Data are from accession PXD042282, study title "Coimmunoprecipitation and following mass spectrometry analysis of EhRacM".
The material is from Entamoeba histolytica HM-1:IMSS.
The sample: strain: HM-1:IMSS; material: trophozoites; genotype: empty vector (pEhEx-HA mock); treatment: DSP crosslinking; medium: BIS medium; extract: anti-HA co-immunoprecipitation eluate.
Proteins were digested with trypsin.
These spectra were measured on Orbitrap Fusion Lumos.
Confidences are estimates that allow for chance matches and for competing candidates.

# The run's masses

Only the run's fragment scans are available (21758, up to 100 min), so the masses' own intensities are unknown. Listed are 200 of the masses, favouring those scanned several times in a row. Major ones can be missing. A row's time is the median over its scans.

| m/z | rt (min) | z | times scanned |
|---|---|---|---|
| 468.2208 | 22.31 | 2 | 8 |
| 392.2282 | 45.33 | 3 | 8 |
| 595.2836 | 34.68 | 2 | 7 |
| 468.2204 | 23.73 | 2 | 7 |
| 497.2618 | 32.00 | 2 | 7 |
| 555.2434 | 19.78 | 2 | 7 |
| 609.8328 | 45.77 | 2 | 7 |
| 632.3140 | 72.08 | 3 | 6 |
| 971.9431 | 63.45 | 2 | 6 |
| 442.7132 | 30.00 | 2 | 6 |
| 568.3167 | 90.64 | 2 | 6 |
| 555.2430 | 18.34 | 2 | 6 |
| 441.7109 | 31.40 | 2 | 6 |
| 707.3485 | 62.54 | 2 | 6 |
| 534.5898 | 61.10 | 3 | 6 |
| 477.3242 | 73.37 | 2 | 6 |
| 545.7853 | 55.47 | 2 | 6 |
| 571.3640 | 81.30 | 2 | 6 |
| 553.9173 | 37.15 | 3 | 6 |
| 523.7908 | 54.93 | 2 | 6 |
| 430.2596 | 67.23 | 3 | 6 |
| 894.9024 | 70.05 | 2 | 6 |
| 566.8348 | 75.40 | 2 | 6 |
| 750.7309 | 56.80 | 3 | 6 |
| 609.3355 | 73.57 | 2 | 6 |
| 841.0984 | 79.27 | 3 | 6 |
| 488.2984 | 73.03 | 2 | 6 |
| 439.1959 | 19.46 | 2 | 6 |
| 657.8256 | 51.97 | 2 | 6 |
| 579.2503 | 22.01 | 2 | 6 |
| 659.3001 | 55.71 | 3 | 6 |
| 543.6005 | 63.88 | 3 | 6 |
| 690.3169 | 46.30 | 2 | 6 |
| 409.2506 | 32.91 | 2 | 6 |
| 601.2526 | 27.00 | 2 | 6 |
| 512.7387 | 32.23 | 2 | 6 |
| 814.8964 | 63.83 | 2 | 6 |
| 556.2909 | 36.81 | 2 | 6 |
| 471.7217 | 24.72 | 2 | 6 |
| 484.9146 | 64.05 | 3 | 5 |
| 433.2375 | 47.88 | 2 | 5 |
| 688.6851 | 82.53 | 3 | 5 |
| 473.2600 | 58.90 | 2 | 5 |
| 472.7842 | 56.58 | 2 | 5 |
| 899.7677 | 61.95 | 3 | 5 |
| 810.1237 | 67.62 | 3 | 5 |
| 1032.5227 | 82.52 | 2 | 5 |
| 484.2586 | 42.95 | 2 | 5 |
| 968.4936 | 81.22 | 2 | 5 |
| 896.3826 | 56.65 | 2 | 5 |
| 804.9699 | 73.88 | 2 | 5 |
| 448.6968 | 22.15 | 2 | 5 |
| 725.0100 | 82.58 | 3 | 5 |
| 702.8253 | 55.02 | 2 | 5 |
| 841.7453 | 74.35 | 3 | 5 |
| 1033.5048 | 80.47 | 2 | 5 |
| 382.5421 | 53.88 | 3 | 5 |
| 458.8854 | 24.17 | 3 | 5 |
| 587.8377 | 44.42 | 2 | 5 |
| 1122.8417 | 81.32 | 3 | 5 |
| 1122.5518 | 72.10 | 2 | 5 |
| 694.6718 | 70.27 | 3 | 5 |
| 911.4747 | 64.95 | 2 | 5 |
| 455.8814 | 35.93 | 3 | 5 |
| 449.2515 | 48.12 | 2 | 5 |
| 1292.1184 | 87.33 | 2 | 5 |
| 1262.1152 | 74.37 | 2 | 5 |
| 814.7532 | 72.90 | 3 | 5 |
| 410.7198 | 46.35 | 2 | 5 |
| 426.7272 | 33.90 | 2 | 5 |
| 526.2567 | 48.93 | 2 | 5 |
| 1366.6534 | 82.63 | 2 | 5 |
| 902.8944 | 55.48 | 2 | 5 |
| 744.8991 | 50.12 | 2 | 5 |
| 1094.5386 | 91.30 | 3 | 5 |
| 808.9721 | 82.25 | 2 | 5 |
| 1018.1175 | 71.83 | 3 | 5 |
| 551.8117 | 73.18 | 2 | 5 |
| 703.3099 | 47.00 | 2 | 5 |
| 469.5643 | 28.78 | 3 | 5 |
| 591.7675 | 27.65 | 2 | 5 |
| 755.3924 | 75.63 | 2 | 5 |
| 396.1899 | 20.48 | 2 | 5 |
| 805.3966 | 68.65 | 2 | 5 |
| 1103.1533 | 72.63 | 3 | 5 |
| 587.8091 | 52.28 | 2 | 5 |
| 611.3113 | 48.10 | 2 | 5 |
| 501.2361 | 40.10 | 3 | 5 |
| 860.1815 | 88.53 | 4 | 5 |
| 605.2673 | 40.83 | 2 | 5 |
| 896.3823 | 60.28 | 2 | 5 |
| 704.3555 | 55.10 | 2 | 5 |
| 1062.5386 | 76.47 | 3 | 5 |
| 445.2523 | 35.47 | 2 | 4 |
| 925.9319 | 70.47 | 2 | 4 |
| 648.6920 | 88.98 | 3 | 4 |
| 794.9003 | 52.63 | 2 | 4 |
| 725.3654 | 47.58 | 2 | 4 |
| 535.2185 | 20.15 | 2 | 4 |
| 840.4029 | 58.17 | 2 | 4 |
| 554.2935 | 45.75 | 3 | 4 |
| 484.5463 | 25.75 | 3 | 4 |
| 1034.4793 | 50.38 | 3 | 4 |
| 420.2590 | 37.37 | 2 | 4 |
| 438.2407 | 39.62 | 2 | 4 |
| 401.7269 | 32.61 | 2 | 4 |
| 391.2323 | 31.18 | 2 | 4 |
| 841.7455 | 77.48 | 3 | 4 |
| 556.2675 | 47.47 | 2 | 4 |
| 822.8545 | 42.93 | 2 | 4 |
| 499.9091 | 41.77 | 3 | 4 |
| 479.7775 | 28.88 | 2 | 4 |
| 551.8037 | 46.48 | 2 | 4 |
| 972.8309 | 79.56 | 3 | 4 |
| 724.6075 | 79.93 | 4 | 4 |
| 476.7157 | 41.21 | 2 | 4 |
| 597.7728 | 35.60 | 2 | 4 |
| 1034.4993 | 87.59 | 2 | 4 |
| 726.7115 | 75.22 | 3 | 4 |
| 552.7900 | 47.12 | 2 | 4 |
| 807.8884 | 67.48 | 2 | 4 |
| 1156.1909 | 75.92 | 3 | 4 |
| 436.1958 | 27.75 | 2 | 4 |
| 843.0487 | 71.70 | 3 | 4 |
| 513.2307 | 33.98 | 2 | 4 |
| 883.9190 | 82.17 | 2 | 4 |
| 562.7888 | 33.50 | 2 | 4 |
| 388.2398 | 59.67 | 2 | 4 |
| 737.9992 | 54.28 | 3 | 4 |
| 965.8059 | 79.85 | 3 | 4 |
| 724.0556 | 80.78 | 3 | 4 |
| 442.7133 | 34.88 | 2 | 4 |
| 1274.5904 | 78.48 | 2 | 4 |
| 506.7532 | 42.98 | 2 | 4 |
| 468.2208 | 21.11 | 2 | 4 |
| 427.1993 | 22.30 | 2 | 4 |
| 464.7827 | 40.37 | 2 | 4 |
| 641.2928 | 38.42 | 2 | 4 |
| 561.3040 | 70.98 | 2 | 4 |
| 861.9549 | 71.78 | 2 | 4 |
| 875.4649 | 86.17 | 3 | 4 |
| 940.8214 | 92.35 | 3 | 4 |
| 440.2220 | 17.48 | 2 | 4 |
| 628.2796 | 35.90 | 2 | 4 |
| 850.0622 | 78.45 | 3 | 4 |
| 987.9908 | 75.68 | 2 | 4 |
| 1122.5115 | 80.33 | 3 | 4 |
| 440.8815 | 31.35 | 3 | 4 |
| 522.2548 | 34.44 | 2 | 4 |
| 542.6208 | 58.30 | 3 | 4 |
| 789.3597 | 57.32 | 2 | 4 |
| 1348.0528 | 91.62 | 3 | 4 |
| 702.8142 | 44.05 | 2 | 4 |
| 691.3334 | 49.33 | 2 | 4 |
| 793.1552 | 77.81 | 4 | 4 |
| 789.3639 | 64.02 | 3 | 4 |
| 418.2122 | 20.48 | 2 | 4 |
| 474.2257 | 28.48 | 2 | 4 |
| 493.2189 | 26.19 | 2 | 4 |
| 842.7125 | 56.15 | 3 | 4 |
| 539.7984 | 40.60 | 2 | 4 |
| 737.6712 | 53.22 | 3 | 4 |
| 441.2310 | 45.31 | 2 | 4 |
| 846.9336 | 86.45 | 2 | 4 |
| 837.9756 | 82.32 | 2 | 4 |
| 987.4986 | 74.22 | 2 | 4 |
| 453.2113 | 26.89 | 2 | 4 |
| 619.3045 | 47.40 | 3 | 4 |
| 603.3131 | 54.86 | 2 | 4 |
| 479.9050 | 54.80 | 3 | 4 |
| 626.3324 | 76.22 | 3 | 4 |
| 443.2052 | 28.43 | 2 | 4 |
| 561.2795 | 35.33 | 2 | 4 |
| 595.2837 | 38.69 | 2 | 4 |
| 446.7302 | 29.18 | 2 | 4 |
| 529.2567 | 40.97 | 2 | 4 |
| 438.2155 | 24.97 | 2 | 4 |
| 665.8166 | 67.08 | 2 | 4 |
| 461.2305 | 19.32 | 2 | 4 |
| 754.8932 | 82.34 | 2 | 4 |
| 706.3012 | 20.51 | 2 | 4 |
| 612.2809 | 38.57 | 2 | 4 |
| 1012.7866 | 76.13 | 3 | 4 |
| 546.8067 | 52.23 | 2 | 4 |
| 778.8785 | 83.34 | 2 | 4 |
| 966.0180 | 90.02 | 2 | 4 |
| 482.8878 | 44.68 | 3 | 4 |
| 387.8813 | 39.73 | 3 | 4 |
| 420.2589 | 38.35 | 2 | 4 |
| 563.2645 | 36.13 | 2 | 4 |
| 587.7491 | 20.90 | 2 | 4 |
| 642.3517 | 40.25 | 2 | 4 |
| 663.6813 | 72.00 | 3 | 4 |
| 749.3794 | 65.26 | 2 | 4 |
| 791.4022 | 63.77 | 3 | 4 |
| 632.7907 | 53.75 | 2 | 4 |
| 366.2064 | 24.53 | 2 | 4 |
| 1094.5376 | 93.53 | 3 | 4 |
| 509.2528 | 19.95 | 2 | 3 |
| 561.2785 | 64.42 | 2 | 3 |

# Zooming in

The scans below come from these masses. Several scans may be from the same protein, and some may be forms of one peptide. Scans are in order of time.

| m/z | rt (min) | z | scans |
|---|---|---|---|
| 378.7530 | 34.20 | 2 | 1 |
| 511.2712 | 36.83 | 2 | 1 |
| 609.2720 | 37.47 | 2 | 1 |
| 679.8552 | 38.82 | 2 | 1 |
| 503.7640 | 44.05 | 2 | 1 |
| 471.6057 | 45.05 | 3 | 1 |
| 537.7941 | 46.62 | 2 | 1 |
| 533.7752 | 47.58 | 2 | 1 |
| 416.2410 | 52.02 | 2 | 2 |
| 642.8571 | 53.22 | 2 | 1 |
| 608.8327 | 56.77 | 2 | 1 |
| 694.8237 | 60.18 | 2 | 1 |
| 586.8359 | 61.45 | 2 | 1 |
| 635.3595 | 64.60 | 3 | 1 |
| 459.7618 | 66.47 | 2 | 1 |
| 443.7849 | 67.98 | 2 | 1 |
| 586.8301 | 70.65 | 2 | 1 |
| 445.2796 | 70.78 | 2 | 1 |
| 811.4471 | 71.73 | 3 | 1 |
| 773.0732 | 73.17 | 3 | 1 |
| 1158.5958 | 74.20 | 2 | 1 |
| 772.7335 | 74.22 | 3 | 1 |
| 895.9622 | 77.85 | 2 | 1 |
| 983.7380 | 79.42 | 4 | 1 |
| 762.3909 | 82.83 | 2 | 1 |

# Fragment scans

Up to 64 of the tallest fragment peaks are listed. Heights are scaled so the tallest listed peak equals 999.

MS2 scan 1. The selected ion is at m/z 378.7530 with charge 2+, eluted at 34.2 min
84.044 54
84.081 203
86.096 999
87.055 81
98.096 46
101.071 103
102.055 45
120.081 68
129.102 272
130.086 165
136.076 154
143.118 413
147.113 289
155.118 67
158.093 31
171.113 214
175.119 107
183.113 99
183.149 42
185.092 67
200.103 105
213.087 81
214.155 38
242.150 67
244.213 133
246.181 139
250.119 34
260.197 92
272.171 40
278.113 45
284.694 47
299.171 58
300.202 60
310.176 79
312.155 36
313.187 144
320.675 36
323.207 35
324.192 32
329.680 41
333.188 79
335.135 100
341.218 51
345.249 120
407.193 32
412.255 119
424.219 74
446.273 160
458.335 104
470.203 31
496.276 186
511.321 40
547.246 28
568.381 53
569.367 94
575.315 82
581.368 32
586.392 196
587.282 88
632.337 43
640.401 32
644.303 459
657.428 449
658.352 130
Fragment ions:
147.11	y1
246.18	y2
345.25	y3
458.34	y4
586.39	y5
657.43	y6
171.11	b2
299.17	b3
412.26	b4
511.32	b5
129.10	y1-H2O
130.09	y1-NH3
569.37	y5-NH3
640.40	y6-NH3
143.12	a2
200.10	int(AQ)
214.16	int(QI-CO)
242.15	int(QI)
313.19	int(AQI)
341.22	int(QIV)
84.04	imm(Q-NH3)
84.08	imm(K-NH3)
86.10	imm(L/I)
101.07	imm(Q)
Likeliest peptide: VAQIVVK 99%
From: Coatomer subunit beta (EHI_027720, A0A8U0WPC9)

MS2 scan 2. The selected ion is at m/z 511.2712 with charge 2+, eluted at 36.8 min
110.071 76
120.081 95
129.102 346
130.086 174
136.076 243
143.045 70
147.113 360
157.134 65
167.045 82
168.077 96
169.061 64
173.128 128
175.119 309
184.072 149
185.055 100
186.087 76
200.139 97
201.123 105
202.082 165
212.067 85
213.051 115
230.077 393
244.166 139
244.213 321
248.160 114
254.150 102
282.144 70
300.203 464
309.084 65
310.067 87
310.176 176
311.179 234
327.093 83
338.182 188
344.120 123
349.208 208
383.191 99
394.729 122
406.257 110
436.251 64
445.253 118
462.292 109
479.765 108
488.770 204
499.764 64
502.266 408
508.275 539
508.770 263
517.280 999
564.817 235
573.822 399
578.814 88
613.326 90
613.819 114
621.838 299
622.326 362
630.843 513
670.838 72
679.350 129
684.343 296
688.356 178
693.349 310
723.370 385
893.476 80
Fragment ions:
147.11	y1
248.16	y2
349.21	y3
462.29	y4
622.33	y5
723.37	y6
893.48	y8
186.09	b2
129.10	y1-H2O
130.09	y1-NH3
168.08	b2-H2O
169.06	b2-NH3
282.14	b3-NH3
383.19	b4-NH3
502.27	p-H2O++
Likeliest peptide: QGITC[+57.0215]ITTK 99%
From: Coatomer subunit beta (EHI_027720, A0A8U0WPC9)

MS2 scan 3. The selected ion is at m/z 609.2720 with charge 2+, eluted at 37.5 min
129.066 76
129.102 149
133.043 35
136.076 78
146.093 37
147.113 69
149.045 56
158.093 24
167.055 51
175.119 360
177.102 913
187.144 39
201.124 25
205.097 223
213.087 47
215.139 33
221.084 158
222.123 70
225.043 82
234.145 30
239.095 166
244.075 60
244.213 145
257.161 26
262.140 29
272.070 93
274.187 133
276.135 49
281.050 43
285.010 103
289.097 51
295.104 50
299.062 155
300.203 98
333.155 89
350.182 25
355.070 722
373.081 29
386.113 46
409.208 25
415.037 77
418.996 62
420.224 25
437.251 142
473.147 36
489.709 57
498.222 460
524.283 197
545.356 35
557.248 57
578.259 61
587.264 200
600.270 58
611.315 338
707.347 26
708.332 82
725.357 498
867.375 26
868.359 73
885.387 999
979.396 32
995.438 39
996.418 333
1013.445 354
Fragment ions:
175.12	y1
274.19	y2
437.25	y3
524.28	y4
611.32	y5
725.36	y6
885.39	y7
1013.45	y8
205.10	b2
333.16	b3
158.09	y1-NH3
257.16	y2-NH3
420.22	y3-NH3
707.35	y6-H2O
708.33	y6-NH3
867.38	y7-H2O
868.36	y7-NH3
995.44	y8-H2O
996.42	y8-NH3
498.22	y8-H2O++
177.10	a2
600.27	p-H2O++
276.14	int(FQ)
289.10	int(QC[+57.0215])
133.04	imm(C(cam))
136.08	imm(Y)
Likeliest peptide: GFQC[+57.0215]NSSYVR 99%
From: Coatomer subunit beta (EHI_027720, A0A8U0WPC9)

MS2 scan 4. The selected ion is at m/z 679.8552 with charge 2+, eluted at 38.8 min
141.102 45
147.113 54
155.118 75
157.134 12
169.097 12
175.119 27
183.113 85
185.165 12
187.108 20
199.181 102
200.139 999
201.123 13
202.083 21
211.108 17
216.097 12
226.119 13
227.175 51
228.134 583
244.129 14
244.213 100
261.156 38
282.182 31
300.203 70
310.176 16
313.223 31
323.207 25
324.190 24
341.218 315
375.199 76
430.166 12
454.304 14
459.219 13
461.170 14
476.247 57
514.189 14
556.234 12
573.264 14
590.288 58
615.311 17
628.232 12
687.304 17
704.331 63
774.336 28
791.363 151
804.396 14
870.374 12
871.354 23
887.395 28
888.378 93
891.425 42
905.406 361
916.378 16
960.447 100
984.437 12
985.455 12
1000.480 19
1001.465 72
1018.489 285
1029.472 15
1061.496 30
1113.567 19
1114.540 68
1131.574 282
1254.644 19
Fragment ions:
147.11	y1
261.16	y2
375.20	y3
476.25	y4
590.29	y5
704.33	y6
791.36	y7
905.41	y8
1018.49	y9
1131.57	y10
228.13	b2
341.22	b3
454.30	b4
244.13	y2-NH3
459.22	y4-NH3
573.26	y5-NH3
687.30	y6-NH3
774.34	y7-NH3
887.40	y8-H2O
888.38	y8-NH3
1000.48	y9-H2O
1001.47	y9-NH3
1113.57	y10-H2O
1114.54	y10-NH3
211.11	b2-NH3
323.21	b3-H2O
324.19	b3-NH3
200.14	a2
313.22	a3
199.18	int(IL-CO)
202.08	int(NS)
216.10	int(NT)
227.18	int(IL)
430.17	int(NSNN)
Likeliest peptide: NILLNSNNTNNK 99%
From: Coatomer subunit beta (EHI_027720, A0A8U0WPC9)

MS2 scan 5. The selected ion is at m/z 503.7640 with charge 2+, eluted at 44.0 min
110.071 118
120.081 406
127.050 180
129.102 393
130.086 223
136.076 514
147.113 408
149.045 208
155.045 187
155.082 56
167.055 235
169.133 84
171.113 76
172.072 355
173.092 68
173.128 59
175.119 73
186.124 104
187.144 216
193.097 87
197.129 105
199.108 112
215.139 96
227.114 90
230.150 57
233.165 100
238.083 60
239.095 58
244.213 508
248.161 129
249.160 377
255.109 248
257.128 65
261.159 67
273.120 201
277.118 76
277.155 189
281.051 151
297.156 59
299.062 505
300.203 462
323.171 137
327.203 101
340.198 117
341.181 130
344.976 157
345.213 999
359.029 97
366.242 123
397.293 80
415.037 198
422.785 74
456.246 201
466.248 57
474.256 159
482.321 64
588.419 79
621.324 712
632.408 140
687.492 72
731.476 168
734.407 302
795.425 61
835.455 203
Fragment ions:
147.11	y1
248.16	y2
345.21	y3
474.26	y4
621.32	y5
734.41	y6
835.46	y7
172.07	b2
273.12	b3
129.10	y1-H2O
130.09	y1-NH3
230.15	y2-H2O
327.20	y3-H2O
456.25	y4-H2O
466.25	y8-H2O++
155.05	b2-NH3
255.11	b3-H2O
171.11	int(PT-CO)
187.14	int(TL-CO)
197.13	int(TL-H2O)
199.11	int(PT)
215.14	int(TL)
233.17	int(LF-CO)
261.16	int(LF)
277.12	int(FE)
120.08	imm(F)
Likeliest peptide: GNTLFEPTK 99%
From: Coatomer subunit beta (EHI_027720, A0A8U0WPC9)

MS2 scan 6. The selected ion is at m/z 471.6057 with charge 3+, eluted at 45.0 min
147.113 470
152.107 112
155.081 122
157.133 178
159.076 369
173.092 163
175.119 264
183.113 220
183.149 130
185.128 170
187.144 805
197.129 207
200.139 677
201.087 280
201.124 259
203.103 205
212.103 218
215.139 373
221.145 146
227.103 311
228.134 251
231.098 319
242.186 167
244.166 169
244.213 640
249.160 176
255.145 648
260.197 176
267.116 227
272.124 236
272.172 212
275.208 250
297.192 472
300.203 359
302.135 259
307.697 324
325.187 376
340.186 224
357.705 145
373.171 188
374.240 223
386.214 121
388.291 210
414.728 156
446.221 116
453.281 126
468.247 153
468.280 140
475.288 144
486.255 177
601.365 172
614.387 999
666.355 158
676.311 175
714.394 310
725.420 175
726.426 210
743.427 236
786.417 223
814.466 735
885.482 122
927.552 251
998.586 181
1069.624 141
Fragment ions:
147.11	y1
275.21	y2
388.29	y3
614.39	y5
307.70	y5++
743.43	y6
814.47	y7
927.55	y8
998.59	y9
1069.62	y10
215.14	b2
486.26	b5
725.42	y6-H2O
197.13	b2-H2O
468.25	b5-H2O
187.14	a2
272.12	int(EAA)
302.14	int(TEA)
340.19	int(PEI)
373.17	int(TEAA)
468.28	int(PEIK)
Likeliest peptide: LTEAALAEPEIKK 99%
From: Coatomer subunit beta (EHI_027720, A0A8U0WPC9)

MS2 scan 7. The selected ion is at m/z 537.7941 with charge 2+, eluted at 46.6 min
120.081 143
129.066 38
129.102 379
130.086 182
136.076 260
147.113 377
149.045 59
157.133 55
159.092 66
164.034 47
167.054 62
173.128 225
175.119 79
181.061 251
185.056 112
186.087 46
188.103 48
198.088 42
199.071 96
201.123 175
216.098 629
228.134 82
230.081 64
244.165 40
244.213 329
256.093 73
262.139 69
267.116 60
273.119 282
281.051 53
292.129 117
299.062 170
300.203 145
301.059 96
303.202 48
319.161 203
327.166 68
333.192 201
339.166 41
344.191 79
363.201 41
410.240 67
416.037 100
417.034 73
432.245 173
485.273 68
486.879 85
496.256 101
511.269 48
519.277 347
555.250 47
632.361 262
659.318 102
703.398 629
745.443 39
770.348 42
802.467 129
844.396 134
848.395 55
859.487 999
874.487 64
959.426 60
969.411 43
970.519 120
Fragment ions:
147.11	y1
262.14	y2
319.16	y3
432.25	y4
519.28	y5
632.36	y6
703.40	y7
802.47	y8
859.49	y9
216.10	b2
273.12	b3
129.10	y1-H2O
130.09	y1-NH3
970.52	y10-NH3
485.27	y10-H2O++
198.09	b2-H2O
199.07	b2-NH3
256.09	b3-NH3
188.10	a2
173.13	int(LS-CO)
186.09	int(QG)
201.12	int(LS)
228.13	int(GVA)
Likeliest peptide: SQGVALSLGDK 99%
From: Coatomer subunit beta (EHI_027720, A0A8U0WPC9)

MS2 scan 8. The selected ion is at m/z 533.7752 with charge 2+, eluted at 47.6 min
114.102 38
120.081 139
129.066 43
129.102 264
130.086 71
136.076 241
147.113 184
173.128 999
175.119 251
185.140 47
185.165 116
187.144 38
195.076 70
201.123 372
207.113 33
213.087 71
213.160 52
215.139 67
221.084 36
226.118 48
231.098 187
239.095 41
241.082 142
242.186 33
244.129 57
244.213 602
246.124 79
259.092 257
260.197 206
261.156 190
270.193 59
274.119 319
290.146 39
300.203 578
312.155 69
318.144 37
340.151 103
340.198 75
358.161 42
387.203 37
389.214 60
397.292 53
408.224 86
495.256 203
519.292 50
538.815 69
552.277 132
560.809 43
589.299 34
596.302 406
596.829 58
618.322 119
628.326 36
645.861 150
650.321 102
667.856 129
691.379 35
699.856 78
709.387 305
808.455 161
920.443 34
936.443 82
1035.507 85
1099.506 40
Fragment ions:
147.11	y1
261.16	y2
408.22	y3
495.26	y4
596.30	y5
709.39	y6
808.46	y7
259.09	b2
358.16	b3
920.44	b8
129.10	y1-H2O
130.09	y1-NH3
244.13	y2-NH3
290.15	y5-NH3++
691.38	y6-H2O
241.08	b2-H2O
340.15	b3-H2O
231.10	a2
120.08	imm(F)
Likeliest peptide: EEVLTSFNK 99%
From: Coatomer subunit beta (EHI_027720, A0A8U0WPC9)

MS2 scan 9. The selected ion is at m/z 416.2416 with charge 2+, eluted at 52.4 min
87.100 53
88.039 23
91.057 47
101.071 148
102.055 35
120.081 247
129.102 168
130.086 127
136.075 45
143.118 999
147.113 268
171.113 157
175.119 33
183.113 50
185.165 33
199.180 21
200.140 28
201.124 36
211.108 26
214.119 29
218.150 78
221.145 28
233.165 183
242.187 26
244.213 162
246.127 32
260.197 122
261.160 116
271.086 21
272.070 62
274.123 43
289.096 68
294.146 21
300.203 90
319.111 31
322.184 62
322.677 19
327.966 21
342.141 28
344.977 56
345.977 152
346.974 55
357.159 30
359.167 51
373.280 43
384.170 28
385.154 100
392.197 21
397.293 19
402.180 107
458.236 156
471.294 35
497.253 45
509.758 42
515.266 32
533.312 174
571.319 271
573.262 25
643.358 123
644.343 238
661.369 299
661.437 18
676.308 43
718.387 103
Fragment ions:
147.11	y1
260.20	y2
373.28	y3
533.31	y4
661.37	y5
171.11	b2
129.10	y1-H2O
130.09	y1-NH3
242.19	y2-H2O
644.34	y5-NH3
322.68	y5-NH3++
143.12	a2
246.13	int(C[+57.0215]L-CO)
274.12	int(C[+57.0215]L)
289.10	int(QC[+57.0215])
402.18	int(LQC[+57.0215])
515.27	int(LQC[+57.0215]L)
101.07	imm(Q)
Likeliest peptide: GLQC[+57.0215]LLK 99%
From: Coatomer subunit beta (EHI_027720, A0A8U0WPC9)

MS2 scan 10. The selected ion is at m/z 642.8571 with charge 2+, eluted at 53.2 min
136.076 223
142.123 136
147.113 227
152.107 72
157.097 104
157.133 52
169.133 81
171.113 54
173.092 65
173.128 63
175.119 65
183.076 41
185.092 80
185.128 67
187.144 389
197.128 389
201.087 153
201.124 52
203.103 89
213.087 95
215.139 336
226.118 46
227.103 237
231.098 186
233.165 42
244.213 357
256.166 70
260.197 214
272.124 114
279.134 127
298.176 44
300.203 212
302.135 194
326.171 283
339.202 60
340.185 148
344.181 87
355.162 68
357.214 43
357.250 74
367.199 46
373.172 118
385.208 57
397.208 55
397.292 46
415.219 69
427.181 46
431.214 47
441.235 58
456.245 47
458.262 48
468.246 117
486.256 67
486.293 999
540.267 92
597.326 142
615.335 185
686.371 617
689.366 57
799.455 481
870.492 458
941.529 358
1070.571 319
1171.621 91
Compared with scan 6, this peptide measures about 128.10 Da lighter. Shared peaks include scan 6's b2, b5 and y1. Shifted by that mass: scan 6's y3 to 260.20 (y2 here), y5 to 486.29 (y4 here), y6 to 615.34 (y5 here), y7 to 686.37 (y6 here), y8 to 799.46 (y7 here).
Fragment ions:
147.11	y1
260.20	y2
486.29	y4
615.34	y5
686.37	y6
799.46	y7
870.49	y8
941.53	y9
1070.57	y10
1171.62	y11
215.14	b2
344.18	b3
415.22	b4
486.26	b5
597.33	y5-H2O
197.13	b2-H2O
326.17	b3-H2O
397.21	b4-H2O
468.25	b5-H2O
187.14	a2
458.26	a5
157.13	int(AL-CO)
173.09	int(EA-CO)
183.08	int(EA-H2O)
185.13	int(AL)
201.09	int(EA)
203.10	int(TE-CO)
213.09	int(TE-H2O)
227.10	int(EP)
231.10	int(TE)
256.17	int(AAL)
272.12	int(EAA)
302.14	int(TEA)
340.19	int(PEI)
373.17	int(TEAA)
385.21	int(EAAL)
427.18	int(AEPE)
Likeliest peptide: LTEAALAEPEIK 99%
From: Coatomer subunit beta (EHI_027720, A0A8U0WPC9)

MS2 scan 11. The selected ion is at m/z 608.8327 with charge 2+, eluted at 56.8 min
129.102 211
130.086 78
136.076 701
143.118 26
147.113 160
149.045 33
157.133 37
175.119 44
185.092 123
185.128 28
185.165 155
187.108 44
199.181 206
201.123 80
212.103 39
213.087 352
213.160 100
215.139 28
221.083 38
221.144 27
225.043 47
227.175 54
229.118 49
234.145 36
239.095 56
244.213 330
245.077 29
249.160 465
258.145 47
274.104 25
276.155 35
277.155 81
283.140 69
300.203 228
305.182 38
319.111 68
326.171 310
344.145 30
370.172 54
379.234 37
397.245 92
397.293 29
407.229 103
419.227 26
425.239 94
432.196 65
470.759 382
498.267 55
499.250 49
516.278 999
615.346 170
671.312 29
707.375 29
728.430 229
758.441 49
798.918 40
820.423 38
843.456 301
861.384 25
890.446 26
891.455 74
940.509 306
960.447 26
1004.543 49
Fragment ions:
147.11	y1
234.15	y2
305.18	y3
419.23	y4
516.28	y5
615.35	y6
728.43	y7
843.46	y8
940.51	y9
470.76	y9++
277.16	b2
129.10	y1-H2O
130.09	y1-NH3
498.27	y5-H2O
499.25	y5-NH3
249.16	a2
185.09	int(PD-CO)
185.17	int(LV-CO)
201.12	int(DL-CO)
212.10	int(PN)
213.09	int(PD)
213.16	int(LV)
229.12	int(DL)
283.14	int(PNA)
326.17	int(PDL)
370.17	int(PNAS)
425.24	int(PDLV)
136.08	imm(Y)
Likeliest peptide: LYPDLVPNASK 99%
From: Coatomer subunit beta (EHI_027720, A0A8U0WPC9)

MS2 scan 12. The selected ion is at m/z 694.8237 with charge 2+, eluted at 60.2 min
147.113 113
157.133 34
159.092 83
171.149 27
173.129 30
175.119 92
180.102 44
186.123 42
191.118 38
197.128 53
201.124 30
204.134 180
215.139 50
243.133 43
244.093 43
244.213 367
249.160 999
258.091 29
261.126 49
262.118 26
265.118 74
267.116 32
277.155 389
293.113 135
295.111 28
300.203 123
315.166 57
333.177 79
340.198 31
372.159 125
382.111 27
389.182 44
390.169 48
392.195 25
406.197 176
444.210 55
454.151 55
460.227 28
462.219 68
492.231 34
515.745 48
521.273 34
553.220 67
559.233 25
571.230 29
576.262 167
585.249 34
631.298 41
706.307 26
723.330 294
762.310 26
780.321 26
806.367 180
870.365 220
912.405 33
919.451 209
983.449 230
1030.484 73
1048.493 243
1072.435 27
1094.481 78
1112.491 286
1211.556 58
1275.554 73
Fragment ions:
147.11	y1
204.13	y2
333.18	y3
462.22	y4
576.26	y5
723.33	y6
870.37	y7
983.45	y8
492.23	y8++
1112.49	y9
1275.55	y10
277.16	b2
406.20	b3
186.12	y2-H2O
315.17	y3-H2O
444.21	y4-H2O
559.23	y5-NH3
706.31	y6-NH3
806.37	y7-CH4SO
919.45	y8-CH4SO
460.23	y8-CH4SO++
1048.49	y9-CH4SO
1094.48	y9-H2O
1211.56	y10-CH4SO
249.16	a2
215.14	int(EL-CO)
243.13	int(EL)
244.09	int(NE)
261.13	int(LM[+15.9949])
262.12	int(FN)
265.12	int(YE-CO)
267.12	int(M[+15.9949]F-CO)
293.11	int(YE)
295.11	int(M[+15.9949]F)
372.16	int(ELM[+15.9949]-H2O)
390.17	int(ELM[+15.9949])
Likeliest peptide: LYELM[+15.9949]FNEEGK 99%
From: Coatomer subunit beta (EHI_027720, A0A8U0WPC9)

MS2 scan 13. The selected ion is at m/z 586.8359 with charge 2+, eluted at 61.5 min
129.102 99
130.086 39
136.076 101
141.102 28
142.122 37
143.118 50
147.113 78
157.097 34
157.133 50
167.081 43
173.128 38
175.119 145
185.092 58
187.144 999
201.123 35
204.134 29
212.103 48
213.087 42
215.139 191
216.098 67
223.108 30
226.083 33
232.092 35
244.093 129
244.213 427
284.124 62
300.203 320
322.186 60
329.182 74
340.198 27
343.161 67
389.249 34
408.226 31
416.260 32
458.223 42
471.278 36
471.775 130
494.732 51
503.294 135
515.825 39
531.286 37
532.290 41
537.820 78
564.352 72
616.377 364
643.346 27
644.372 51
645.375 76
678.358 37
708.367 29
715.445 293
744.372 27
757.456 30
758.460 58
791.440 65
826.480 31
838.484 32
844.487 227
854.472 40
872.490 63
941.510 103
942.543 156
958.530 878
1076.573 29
Fragment ions:
175.12	y1
389.25	y3
503.29	y4
616.38	y5
715.45	y6
844.49	y7
958.53	y8
215.14	b2
329.18	b3
458.22	b4
826.48	y7-H2O
941.51	y8-NH3
187.14	a2
216.10	int(NT)
226.08	int(NE-H2O)
244.09	int(NE)
343.16	int(NEV)
Likeliest peptide: TINEVINTLR 99%
From: Coatomer subunit beta (EHI_027720, A0A8U0WPC9)
Apparently also in the isolation window: ASAPSLLDQIR (2+), giving y3 416.26, y4 531.29, y5 644.37, y6 757.46

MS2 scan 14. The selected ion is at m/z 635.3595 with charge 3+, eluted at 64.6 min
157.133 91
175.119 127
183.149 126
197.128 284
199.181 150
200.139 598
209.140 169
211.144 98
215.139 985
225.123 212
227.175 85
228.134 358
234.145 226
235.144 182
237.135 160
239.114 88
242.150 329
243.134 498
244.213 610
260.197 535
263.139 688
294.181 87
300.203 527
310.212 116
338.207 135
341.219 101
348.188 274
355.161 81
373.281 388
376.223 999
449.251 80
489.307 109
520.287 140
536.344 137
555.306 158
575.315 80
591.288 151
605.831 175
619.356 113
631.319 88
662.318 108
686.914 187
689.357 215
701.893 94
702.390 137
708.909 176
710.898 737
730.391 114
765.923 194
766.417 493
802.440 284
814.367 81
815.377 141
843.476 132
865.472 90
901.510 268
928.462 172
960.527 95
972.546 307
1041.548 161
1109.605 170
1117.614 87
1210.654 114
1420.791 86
Fragment ions:
234.15	y2
348.19	y3
575.32	y5
689.36	y6
802.44	y7
901.51	y8
972.55	y9
1109.61	y10
555.31	y10++
1210.65	y11
605.83	y11++
1420.79	y13
710.90	y13++
243.13	b2
701.89	y13-H2O++
702.39	y13-NH3++
765.92	y14-H2O++
766.42	y14-NH3++
225.12	b2-H2O
338.21	b3-H2O
215.14	a2
449.25	int(PLTH)
520.29	int(PLTHA)
619.36	int(PLTHAV)
Likeliest peptide: ELIQPLTHAVINNINSK 99%
From: Coatomer subunit beta (EHI_027720, A0A8U0WPC9)

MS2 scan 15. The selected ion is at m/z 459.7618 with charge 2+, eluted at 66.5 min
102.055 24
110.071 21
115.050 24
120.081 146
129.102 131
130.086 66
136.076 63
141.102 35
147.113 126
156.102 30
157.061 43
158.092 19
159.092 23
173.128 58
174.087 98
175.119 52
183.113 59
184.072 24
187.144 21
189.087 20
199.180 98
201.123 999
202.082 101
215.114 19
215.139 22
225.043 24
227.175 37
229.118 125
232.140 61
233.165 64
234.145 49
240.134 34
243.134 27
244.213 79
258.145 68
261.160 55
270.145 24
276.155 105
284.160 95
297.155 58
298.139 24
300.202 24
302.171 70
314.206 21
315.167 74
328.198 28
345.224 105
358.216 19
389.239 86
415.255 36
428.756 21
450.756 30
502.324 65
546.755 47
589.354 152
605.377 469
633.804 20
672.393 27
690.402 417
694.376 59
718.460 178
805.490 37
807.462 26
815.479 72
Fragment ions:
147.11	y1
276.16	y2
389.24	y3
502.32	y4
589.35	y5
690.40	y6
229.12	b2
129.10	y1-H2O
130.09	y1-NH3
258.15	y2-H2O
672.39	y6-H2O
201.12	a2
302.17	a3
450.76	p-H2O++
187.14	int(LT-CO)
189.09	int(TS)
199.18	int(LL-CO)
215.14	int(LT)
227.18	int(LL)
243.13	int(LE)
314.21	int(SLL)
415.26	int(LTSL)
102.06	imm(E)
Likeliest peptide: DLTSLLEK 99%
From: Ras GTPase-activating protein, putative (EHI_139970, C4M955)

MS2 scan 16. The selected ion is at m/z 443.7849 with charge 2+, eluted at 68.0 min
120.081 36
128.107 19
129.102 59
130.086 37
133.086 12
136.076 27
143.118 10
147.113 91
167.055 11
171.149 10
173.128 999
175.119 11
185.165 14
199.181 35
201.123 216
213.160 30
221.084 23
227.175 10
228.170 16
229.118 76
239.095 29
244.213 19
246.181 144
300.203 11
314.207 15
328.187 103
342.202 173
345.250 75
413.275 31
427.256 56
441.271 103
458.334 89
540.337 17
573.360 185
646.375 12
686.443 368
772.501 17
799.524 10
Fragment ions:
147.11	y1
246.18	y2
345.25	y3
458.33	y4
573.36	y5
686.44	y6
799.52	y7
201.12	b2
314.21	b3
129.10	y1-H2O
130.09	y1-NH3
228.17	y2-H2O
173.13	a2
185.17	int(IV-CO)
199.18	int(LI-CO)
213.16	int(IV)
227.18	int(LI)
229.12	int(ID)
328.19	int(DIV)
342.20	int(LID)
427.26	int(DIVV)
441.27	int(IDIV)
Likeliest peptide: SLIDIVVK 99%
From: Coatomer subunit beta (EHI_027720, A0A8U0WPC9)

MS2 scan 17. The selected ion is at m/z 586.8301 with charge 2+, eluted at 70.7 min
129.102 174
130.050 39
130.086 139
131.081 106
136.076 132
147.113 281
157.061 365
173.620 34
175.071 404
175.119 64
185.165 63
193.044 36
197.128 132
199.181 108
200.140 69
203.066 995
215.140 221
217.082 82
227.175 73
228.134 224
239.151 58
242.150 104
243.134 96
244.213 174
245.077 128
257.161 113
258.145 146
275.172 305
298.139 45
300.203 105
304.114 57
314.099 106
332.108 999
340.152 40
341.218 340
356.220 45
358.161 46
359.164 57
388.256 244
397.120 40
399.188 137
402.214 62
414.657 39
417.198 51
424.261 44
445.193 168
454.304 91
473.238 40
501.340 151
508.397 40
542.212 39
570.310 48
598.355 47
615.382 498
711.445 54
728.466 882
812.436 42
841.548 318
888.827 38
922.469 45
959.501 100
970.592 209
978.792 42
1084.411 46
Fragment ions:
147.11	y1
275.17	y2
388.26	y3
501.34	y4
615.38	y5
728.47	y6
841.55	y7
970.59	y8
203.07	b2
332.11	b3
445.19	b4
129.10	y1-H2O
130.09	y1-NH3
257.16	y2-H2O
258.15	y2-NH3
598.36	y5-NH3
711.45	y6-NH3
356.22	y6-NH3++
314.10	b3-H2O
175.07	a2
304.11	a3
417.20	a4
199.18	int(IL-CO)
200.14	int(LN-CO)
215.14	int(EI-CO)
217.08	int(DE-CO)
227.18	int(IL)
228.13	int(LN)
242.15	int(LQ)
243.13	int(EI)
245.08	int(DE)
340.15	int(DEI-H2O)
341.22	int(ILN)
358.16	int(DEI)
454.30	int(ILNL)
Likeliest peptide: SDEILNLLQK 99%
From: Coatomer subunit beta (EHI_027720, A0A8U0WPC9)

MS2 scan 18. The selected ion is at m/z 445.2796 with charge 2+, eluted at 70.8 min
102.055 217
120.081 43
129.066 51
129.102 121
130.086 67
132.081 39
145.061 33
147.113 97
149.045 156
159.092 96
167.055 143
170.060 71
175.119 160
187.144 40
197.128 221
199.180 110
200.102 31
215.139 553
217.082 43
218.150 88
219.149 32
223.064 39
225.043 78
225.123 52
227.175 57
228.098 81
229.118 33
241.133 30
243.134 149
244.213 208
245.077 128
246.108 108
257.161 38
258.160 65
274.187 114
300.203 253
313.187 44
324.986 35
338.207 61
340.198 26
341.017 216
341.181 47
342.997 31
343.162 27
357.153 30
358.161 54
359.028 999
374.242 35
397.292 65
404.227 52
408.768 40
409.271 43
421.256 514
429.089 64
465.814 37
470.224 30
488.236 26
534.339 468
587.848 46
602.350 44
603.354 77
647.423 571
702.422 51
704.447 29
Fragment ions:
175.12	y1
274.19	y2
421.26	y3
534.34	y4
647.42	y5
243.13	b2
257.16	y2-NH3
404.23	y3-NH3
225.12	b2-H2O
338.21	b3-H2O
102.06	a1
215.14	a2
374.24	int(LLF)
120.08	imm(F)
Likeliest peptide: EILLFVR 99%
From: Coatomer subunit beta (EHI_027720, A0A8U0WPC9)

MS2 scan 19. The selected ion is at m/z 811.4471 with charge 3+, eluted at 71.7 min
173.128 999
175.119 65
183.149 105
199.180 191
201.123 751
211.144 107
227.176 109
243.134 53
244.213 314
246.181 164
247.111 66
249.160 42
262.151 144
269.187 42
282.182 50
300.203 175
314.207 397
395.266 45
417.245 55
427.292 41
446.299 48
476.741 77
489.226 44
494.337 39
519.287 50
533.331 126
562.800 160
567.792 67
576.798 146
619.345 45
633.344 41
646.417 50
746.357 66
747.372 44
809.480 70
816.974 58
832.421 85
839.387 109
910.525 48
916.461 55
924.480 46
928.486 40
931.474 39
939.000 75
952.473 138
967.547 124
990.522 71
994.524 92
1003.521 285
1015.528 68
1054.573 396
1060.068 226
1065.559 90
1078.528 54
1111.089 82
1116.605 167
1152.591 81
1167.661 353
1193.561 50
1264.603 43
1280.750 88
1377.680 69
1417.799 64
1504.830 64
Fragment ions:
246.18	y2
446.30	y4
533.33	y5
646.42	y6
809.48	y7
910.53	y8
967.55	y9
1054.57	y10
1167.66	y11
1280.75	y12
1417.80	y13
1504.83	y14
816.97	y15++
939.00	y17++
1003.52	y18++
1060.07	y19++
1116.61	y20++
201.12	b2
314.21	b3
427.29	b4
928.49	b8
1015.53	b9
1152.59	b10
576.80	b10++
633.34	b11++
519.29	y10-NH3++
994.52	y18-H2O++
567.79	b10-H2O++
173.13	a2
199.18	int(IL-CO)
227.18	int(IL)
243.13	int(LE)
Likeliest peptide: SILLEEDKSHILSGTYISSIVK 99%
From: Coatomer subunit beta (EHI_027720, A0A8U0WPC9)

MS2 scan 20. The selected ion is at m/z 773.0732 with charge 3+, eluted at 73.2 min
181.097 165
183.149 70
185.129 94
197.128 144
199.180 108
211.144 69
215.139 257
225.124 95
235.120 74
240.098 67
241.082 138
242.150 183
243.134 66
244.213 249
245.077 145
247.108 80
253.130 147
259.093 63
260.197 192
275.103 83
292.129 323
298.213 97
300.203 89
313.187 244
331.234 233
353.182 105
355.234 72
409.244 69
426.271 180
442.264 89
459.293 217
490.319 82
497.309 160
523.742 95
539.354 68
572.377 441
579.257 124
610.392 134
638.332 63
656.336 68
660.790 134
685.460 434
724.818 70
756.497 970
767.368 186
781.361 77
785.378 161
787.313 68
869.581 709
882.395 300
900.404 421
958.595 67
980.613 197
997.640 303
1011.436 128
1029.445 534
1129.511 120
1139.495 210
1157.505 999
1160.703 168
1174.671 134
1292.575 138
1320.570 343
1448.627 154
Fragment ions:
260.20	y2
331.23	y3
459.29	y4
572.38	y5
685.46	y6
756.50	y7
869.58	y8
997.64	y9
1160.70	y10
243.13	b2
656.34	b5
785.38	b6
900.40	b7
1029.45	b8
1157.51	b9
579.26	b9++
1320.57	b10
660.79	b10++
1448.63	b11
724.82	b11++
781.36	b12++
442.26	y4-NH3
980.61	y9-NH3
225.12	b2-H2O
353.18	b3-H2O
767.37	b6-H2O
882.40	b7-H2O
1011.44	b8-H2O
1139.50	b9-H2O
215.14	a2
1129.51	a9
1292.58	a10
185.13	int(LA)
241.08	int(EE-H2O)
242.15	int(LQ)
245.08	int(ED)
259.09	int(EE)
292.13	int(QY)
298.21	int(LAI)
313.19	int(QLA)
355.23	int(ILQ)
426.27	int(QLAI)
Likeliest peptide: ELQREEDEQYQLAILQAIK 99%
From: Coatomer subunit beta (EHI_027720, A0A8U0WPC9)

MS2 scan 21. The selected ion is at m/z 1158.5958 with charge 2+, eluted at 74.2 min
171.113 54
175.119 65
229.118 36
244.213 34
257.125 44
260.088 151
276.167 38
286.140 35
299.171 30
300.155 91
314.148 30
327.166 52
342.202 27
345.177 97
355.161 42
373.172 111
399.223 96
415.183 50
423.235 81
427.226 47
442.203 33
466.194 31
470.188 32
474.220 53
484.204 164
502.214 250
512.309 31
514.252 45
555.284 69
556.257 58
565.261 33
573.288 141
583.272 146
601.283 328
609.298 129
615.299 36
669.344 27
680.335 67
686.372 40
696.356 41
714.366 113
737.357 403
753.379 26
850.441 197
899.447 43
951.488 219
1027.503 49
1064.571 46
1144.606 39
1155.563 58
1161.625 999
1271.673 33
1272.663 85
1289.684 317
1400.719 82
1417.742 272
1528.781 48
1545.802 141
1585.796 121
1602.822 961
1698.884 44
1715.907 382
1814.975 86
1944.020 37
Fragment ions:
175.12	y1
276.17	y2
423.24	y3
609.30	y5
680.34	y6
737.36	y7
850.44	y8
951.49	y9
1064.57	y10
1161.63	y11
1289.68	y12
1417.74	y13
1545.80	y14
1602.82	y15
1715.91	y16
1814.98	y17
1944.02	y18
260.09	b3
373.17	b4
502.21	b5
601.28	b6
714.37	b7
899.45	b9
1027.50	b10
1155.56	b11
1144.61	y11-NH3
1271.67	y12-H2O
1272.66	y12-NH3
1400.72	y13-NH3
1528.78	y14-NH3
1585.80	y15-NH3
1698.88	y16-NH3
355.16	b4-H2O
484.20	b5-H2O
583.27	b6-H2O
696.36	b7-H2O
753.38	b8-H2O
345.18	a4
474.22	a5
573.29	a6
686.37	a7
171.11	int(GL)
229.12	int(EV)
257.13	int(QQ)
286.14	int(DGL)
299.17	int(IGQ)
300.16	int(GLE)
314.15	int(GQQ)
342.20	int(LEV)
399.22	int(GLEV)
415.18	int(DGLE)
442.20	int(GQQQ)
Likeliest peptide: SDGLEVIGQQQPLTLGAGEFTR 99%
From: Coatomer subunit beta (EHI_027720, A0A8U0WPC9)

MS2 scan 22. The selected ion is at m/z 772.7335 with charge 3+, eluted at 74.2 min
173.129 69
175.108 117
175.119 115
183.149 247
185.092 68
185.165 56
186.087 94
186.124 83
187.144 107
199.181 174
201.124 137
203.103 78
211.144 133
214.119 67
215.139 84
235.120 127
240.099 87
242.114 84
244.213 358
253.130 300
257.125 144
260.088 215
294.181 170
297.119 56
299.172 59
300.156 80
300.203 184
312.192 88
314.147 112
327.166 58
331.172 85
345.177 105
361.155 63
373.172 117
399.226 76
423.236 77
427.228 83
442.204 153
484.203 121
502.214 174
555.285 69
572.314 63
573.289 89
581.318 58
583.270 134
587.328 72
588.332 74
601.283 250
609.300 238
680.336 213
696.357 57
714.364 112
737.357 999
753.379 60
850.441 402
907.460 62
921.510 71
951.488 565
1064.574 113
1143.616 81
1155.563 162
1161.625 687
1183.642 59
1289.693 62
Same neutral mass as scan 21, at another charge and at about the same time. The peaks in common include scan 21's y5, y6, y7, y8, y9, y10, y11 and y12.
Fragment ions:
175.12	y1
423.24	y3
609.30	y5
680.34	y6
737.36	y7
850.44	y8
951.49	y9
1064.57	y10
1161.63	y11
581.32	y11++
1289.69	y12
260.09	b3
373.17	b4
502.21	b5
601.28	b6
714.36	b7
1155.56	b11
1143.62	y11-H2O
572.31	y11-H2O++
484.20	b5-H2O
583.27	b6-H2O
696.36	b7-H2O
753.38	b8-H2O
345.18	a4
573.29	a6
183.15	int(PL-CO)
186.09	int(GQ)
187.14	int(LT-CO)
211.14	int(PL)
215.14	int(LT)
257.13	int(QQ)
294.18	int(PLT-H2O)
299.17	int(IGQ)
300.16	int(GLE)
312.19	int(PLT)
314.15	int(GQQ)
399.23	int(GLEV)
427.23	int(IGQQ)
442.20	int(GQQQ)
Likeliest peptide: SDGLEVIGQQQPLTLGAGEFTR 99%
From: Coatomer subunit beta (EHI_027720, A0A8U0WPC9)

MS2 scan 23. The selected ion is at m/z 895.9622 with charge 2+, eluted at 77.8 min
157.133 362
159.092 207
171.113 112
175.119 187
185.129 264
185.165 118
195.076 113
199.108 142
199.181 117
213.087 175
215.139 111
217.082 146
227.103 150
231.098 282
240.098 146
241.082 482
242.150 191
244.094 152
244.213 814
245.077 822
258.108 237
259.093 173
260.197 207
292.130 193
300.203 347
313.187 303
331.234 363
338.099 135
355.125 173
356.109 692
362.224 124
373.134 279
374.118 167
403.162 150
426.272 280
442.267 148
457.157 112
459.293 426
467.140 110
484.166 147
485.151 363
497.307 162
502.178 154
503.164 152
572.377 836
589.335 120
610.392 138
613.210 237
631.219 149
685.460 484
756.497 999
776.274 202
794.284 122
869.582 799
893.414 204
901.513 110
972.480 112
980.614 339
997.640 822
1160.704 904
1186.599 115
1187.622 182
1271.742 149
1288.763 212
Compared with scan 20, this peptide measures about 526.29 Da lighter. The peaks in common include that scan's y3, y4, y5, y6, y7, y8, y9 and y10. Moved by the same mass: that scan's b6 to 259.09 (b2 here), b7 to 374.12 (b3 here), b8 to 503.16 (b4 here), b9 to 631.22 (b5 here), b10 to 794.28 (b6 here).
Fragment ions:
260.20	y2
331.23	y3
459.29	y4
572.38	y5
685.46	y6
756.50	y7
869.58	y8
997.64	y9
1160.70	y10
1288.76	y11
259.09	b2
374.12	b3
503.16	b4
631.22	b5
794.28	b6
442.27	y4-NH3
980.61	y9-NH3
1271.74	y11-NH3
241.08	b2-H2O
356.11	b3-H2O
485.15	b4-H2O
613.21	b5-H2O
776.27	b6-H2O
231.10	a2
157.13	int(LA-CO)
185.13	int(LA)
217.08	int(ED-CO)
240.10	int(EQ-H2O)
242.15	int(QL)
245.08	int(ED)
258.11	int(EQ)
292.13	int(QY)
313.19	int(QLA)
355.13	int(DEQ-H2O)
373.13	int(DEQ)
426.27	int(QLAI)
502.18	int(EDEQ)
Likeliest peptide: EEDEQYQLAILQAIK 99%
From: Coatomer subunit beta (EHI_027720, A0A8U0WPC9)

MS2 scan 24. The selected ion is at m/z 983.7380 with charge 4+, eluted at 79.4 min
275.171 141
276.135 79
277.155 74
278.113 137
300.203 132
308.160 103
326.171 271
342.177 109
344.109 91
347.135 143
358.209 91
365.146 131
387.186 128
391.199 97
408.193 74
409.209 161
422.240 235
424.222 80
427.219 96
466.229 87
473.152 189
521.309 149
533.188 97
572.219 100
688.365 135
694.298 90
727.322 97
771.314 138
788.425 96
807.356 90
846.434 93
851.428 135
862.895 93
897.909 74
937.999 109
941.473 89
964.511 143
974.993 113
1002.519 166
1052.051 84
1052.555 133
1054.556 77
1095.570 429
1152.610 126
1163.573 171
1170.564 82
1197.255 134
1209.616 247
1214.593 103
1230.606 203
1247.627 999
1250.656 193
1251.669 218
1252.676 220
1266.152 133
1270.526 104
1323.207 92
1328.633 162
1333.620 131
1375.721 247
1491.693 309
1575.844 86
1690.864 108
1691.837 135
Fragment ions:
275.17	y2
422.24	y3
521.31	y4
851.43	y7
964.51	y8
1247.63	y11
1375.72	y12
688.37	y12++
1575.84	y14
788.43	y14++
1690.86	y15
938.00	y17++
1002.52	y18++
1052.05	y19++
1095.57	y20++
1266.15	y23++
1230.61	y34+++
326.17	b3-H2O
427.22	b4-H2O
862.90	b16-H2O++
276.14	int(FQ)
342.18	int(LNN)
387.19	int(SVEA)
1052.56	y19++ iso1
Likeliest peptide: EITTGSSDNHM[+15.9949]VLNNISVEALDSIKPADISQDVFQK 90%
From: Coatomer subunit beta (EHI_027720, A0A8U0WPC9)

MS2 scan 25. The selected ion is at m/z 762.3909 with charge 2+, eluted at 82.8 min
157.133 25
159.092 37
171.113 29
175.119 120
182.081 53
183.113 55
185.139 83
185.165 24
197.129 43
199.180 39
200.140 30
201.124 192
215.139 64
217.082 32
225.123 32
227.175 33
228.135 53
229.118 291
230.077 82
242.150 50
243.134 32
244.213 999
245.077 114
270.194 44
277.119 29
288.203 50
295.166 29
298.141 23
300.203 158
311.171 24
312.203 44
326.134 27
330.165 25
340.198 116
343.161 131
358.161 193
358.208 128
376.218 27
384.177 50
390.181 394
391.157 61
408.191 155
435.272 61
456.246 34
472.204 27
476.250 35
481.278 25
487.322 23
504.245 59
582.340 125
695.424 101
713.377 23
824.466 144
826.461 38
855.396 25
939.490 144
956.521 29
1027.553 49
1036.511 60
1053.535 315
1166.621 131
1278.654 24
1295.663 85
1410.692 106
Fragment ions:
175.12	y1
288.20	y2
435.27	y3
582.34	y4
695.42	y5
824.47	y6
939.49	y7
1053.54	y8
1166.62	y9
1295.66	y10
1410.69	y11
229.12	b2
358.16	b3
270.19	y2-H2O
1036.51	y8-NH3
201.12	a2
330.17	a3
343.16	int(LND)
472.20	int(DELN)
Likeliest peptide: IDELNDEIFFLR 99%
From: Ras GTPase-activating protein, putative (EHI_139970, C4M955)

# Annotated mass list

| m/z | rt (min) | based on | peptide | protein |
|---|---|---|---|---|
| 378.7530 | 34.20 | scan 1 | VAQIVVK | Coatomer subunit beta (A0A8U0WPC9) |
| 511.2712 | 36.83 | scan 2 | QGITC[+57.0215]ITTK | Coatomer subunit beta (A0A8U0WPC9) |
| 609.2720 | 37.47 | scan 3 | GFQC[+57.0215]NSSYVR | Coatomer subunit beta (A0A8U0WPC9) |
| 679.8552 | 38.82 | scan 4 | NILLNSNNTNNK | Coatomer subunit beta (A0A8U0WPC9) |
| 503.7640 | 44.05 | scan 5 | GNTLFEPTK | Coatomer subunit beta (A0A8U0WPC9) |
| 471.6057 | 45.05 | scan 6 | LTEAALAEPEIKK | Coatomer subunit beta (A0A8U0WPC9) |
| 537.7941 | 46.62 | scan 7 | SQGVALSLGDK | Coatomer subunit beta (A0A8U0WPC9) |
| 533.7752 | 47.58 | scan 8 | EEVLTSFNK | Coatomer subunit beta (A0A8U0WPC9) |
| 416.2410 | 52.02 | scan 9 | GLQC[+57.0215]LLK | Coatomer subunit beta (A0A8U0WPC9) |
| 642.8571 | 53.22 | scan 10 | LTEAALAEPEIK | Coatomer subunit beta (A0A8U0WPC9) |
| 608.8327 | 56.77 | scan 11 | LYPDLVPNASK | Coatomer subunit beta (A0A8U0WPC9) |
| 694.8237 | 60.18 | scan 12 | LYELM[+15.9949]FNEEGK | Coatomer subunit beta (A0A8U0WPC9) |
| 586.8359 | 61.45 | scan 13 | TINEVINTLR | Coatomer subunit beta (A0A8U0WPC9) |
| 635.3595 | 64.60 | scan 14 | ELIQPLTHAVINNINSK | Coatomer subunit beta (A0A8U0WPC9) |
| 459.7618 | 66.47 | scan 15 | DLTSLLEK | Ras GTPase-activating protein, putative (C4M955) |
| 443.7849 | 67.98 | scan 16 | SLIDIVVK | Coatomer subunit beta (A0A8U0WPC9) |
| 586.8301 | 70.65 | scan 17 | SDEILNLLQK | Coatomer subunit beta (A0A8U0WPC9) |
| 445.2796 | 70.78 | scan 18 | EILLFVR | Coatomer subunit beta (A0A8U0WPC9) |
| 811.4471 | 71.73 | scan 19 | SILLEEDKSHILSGTYISSIVK | Coatomer subunit beta (A0A8U0WPC9) |
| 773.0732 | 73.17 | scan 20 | ELQREEDEQYQLAILQAIK | Coatomer subunit beta (A0A8U0WPC9) |
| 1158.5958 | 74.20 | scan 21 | SDGLEVIGQQQPLTLGAGEFTR | Coatomer subunit beta (A0A8U0WPC9) |
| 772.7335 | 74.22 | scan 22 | SDGLEVIGQQQPLTLGAGEFTR | Coatomer subunit beta (A0A8U0WPC9) |
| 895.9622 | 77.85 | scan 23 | EEDEQYQLAILQAIK | Coatomer subunit beta (A0A8U0WPC9) |
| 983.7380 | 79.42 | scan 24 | EITTGSSDNHM[+15.9949]VLNNISVEALDSIKPADISQDVFQK | Coatomer subunit beta (A0A8U0WPC9) |
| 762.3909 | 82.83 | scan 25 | IDELNDEIFFLR | Ras GTPase-activating protein, putative (C4M955) |

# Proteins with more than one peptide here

- Scans 1, 2, 3, 4, 5, 6, 7, 8, 9, 10, 11, 12, 13, 14, 16, 17, 18, 19, 20, 21, 22, 23 and 24: 22 peptides of Coatomer subunit beta (EHI_027720, A0A8U0WPC9). These scans cover residues 16-25, 123-139, 157-167, 276-283, 318-327, 330-336, 342-351, 353-371, 401-419, 455-496, 501-509, 517-523, 539-547, 551-563, 655-676, 703-738 and 824-834 of its 843 residues.
- Scans 15 and 25: 2 peptides of Ras GTPase-activating protein, putative (EHI_139970, C4M955). These scans cover residues 119-126 and 390-401 of its 497 residues.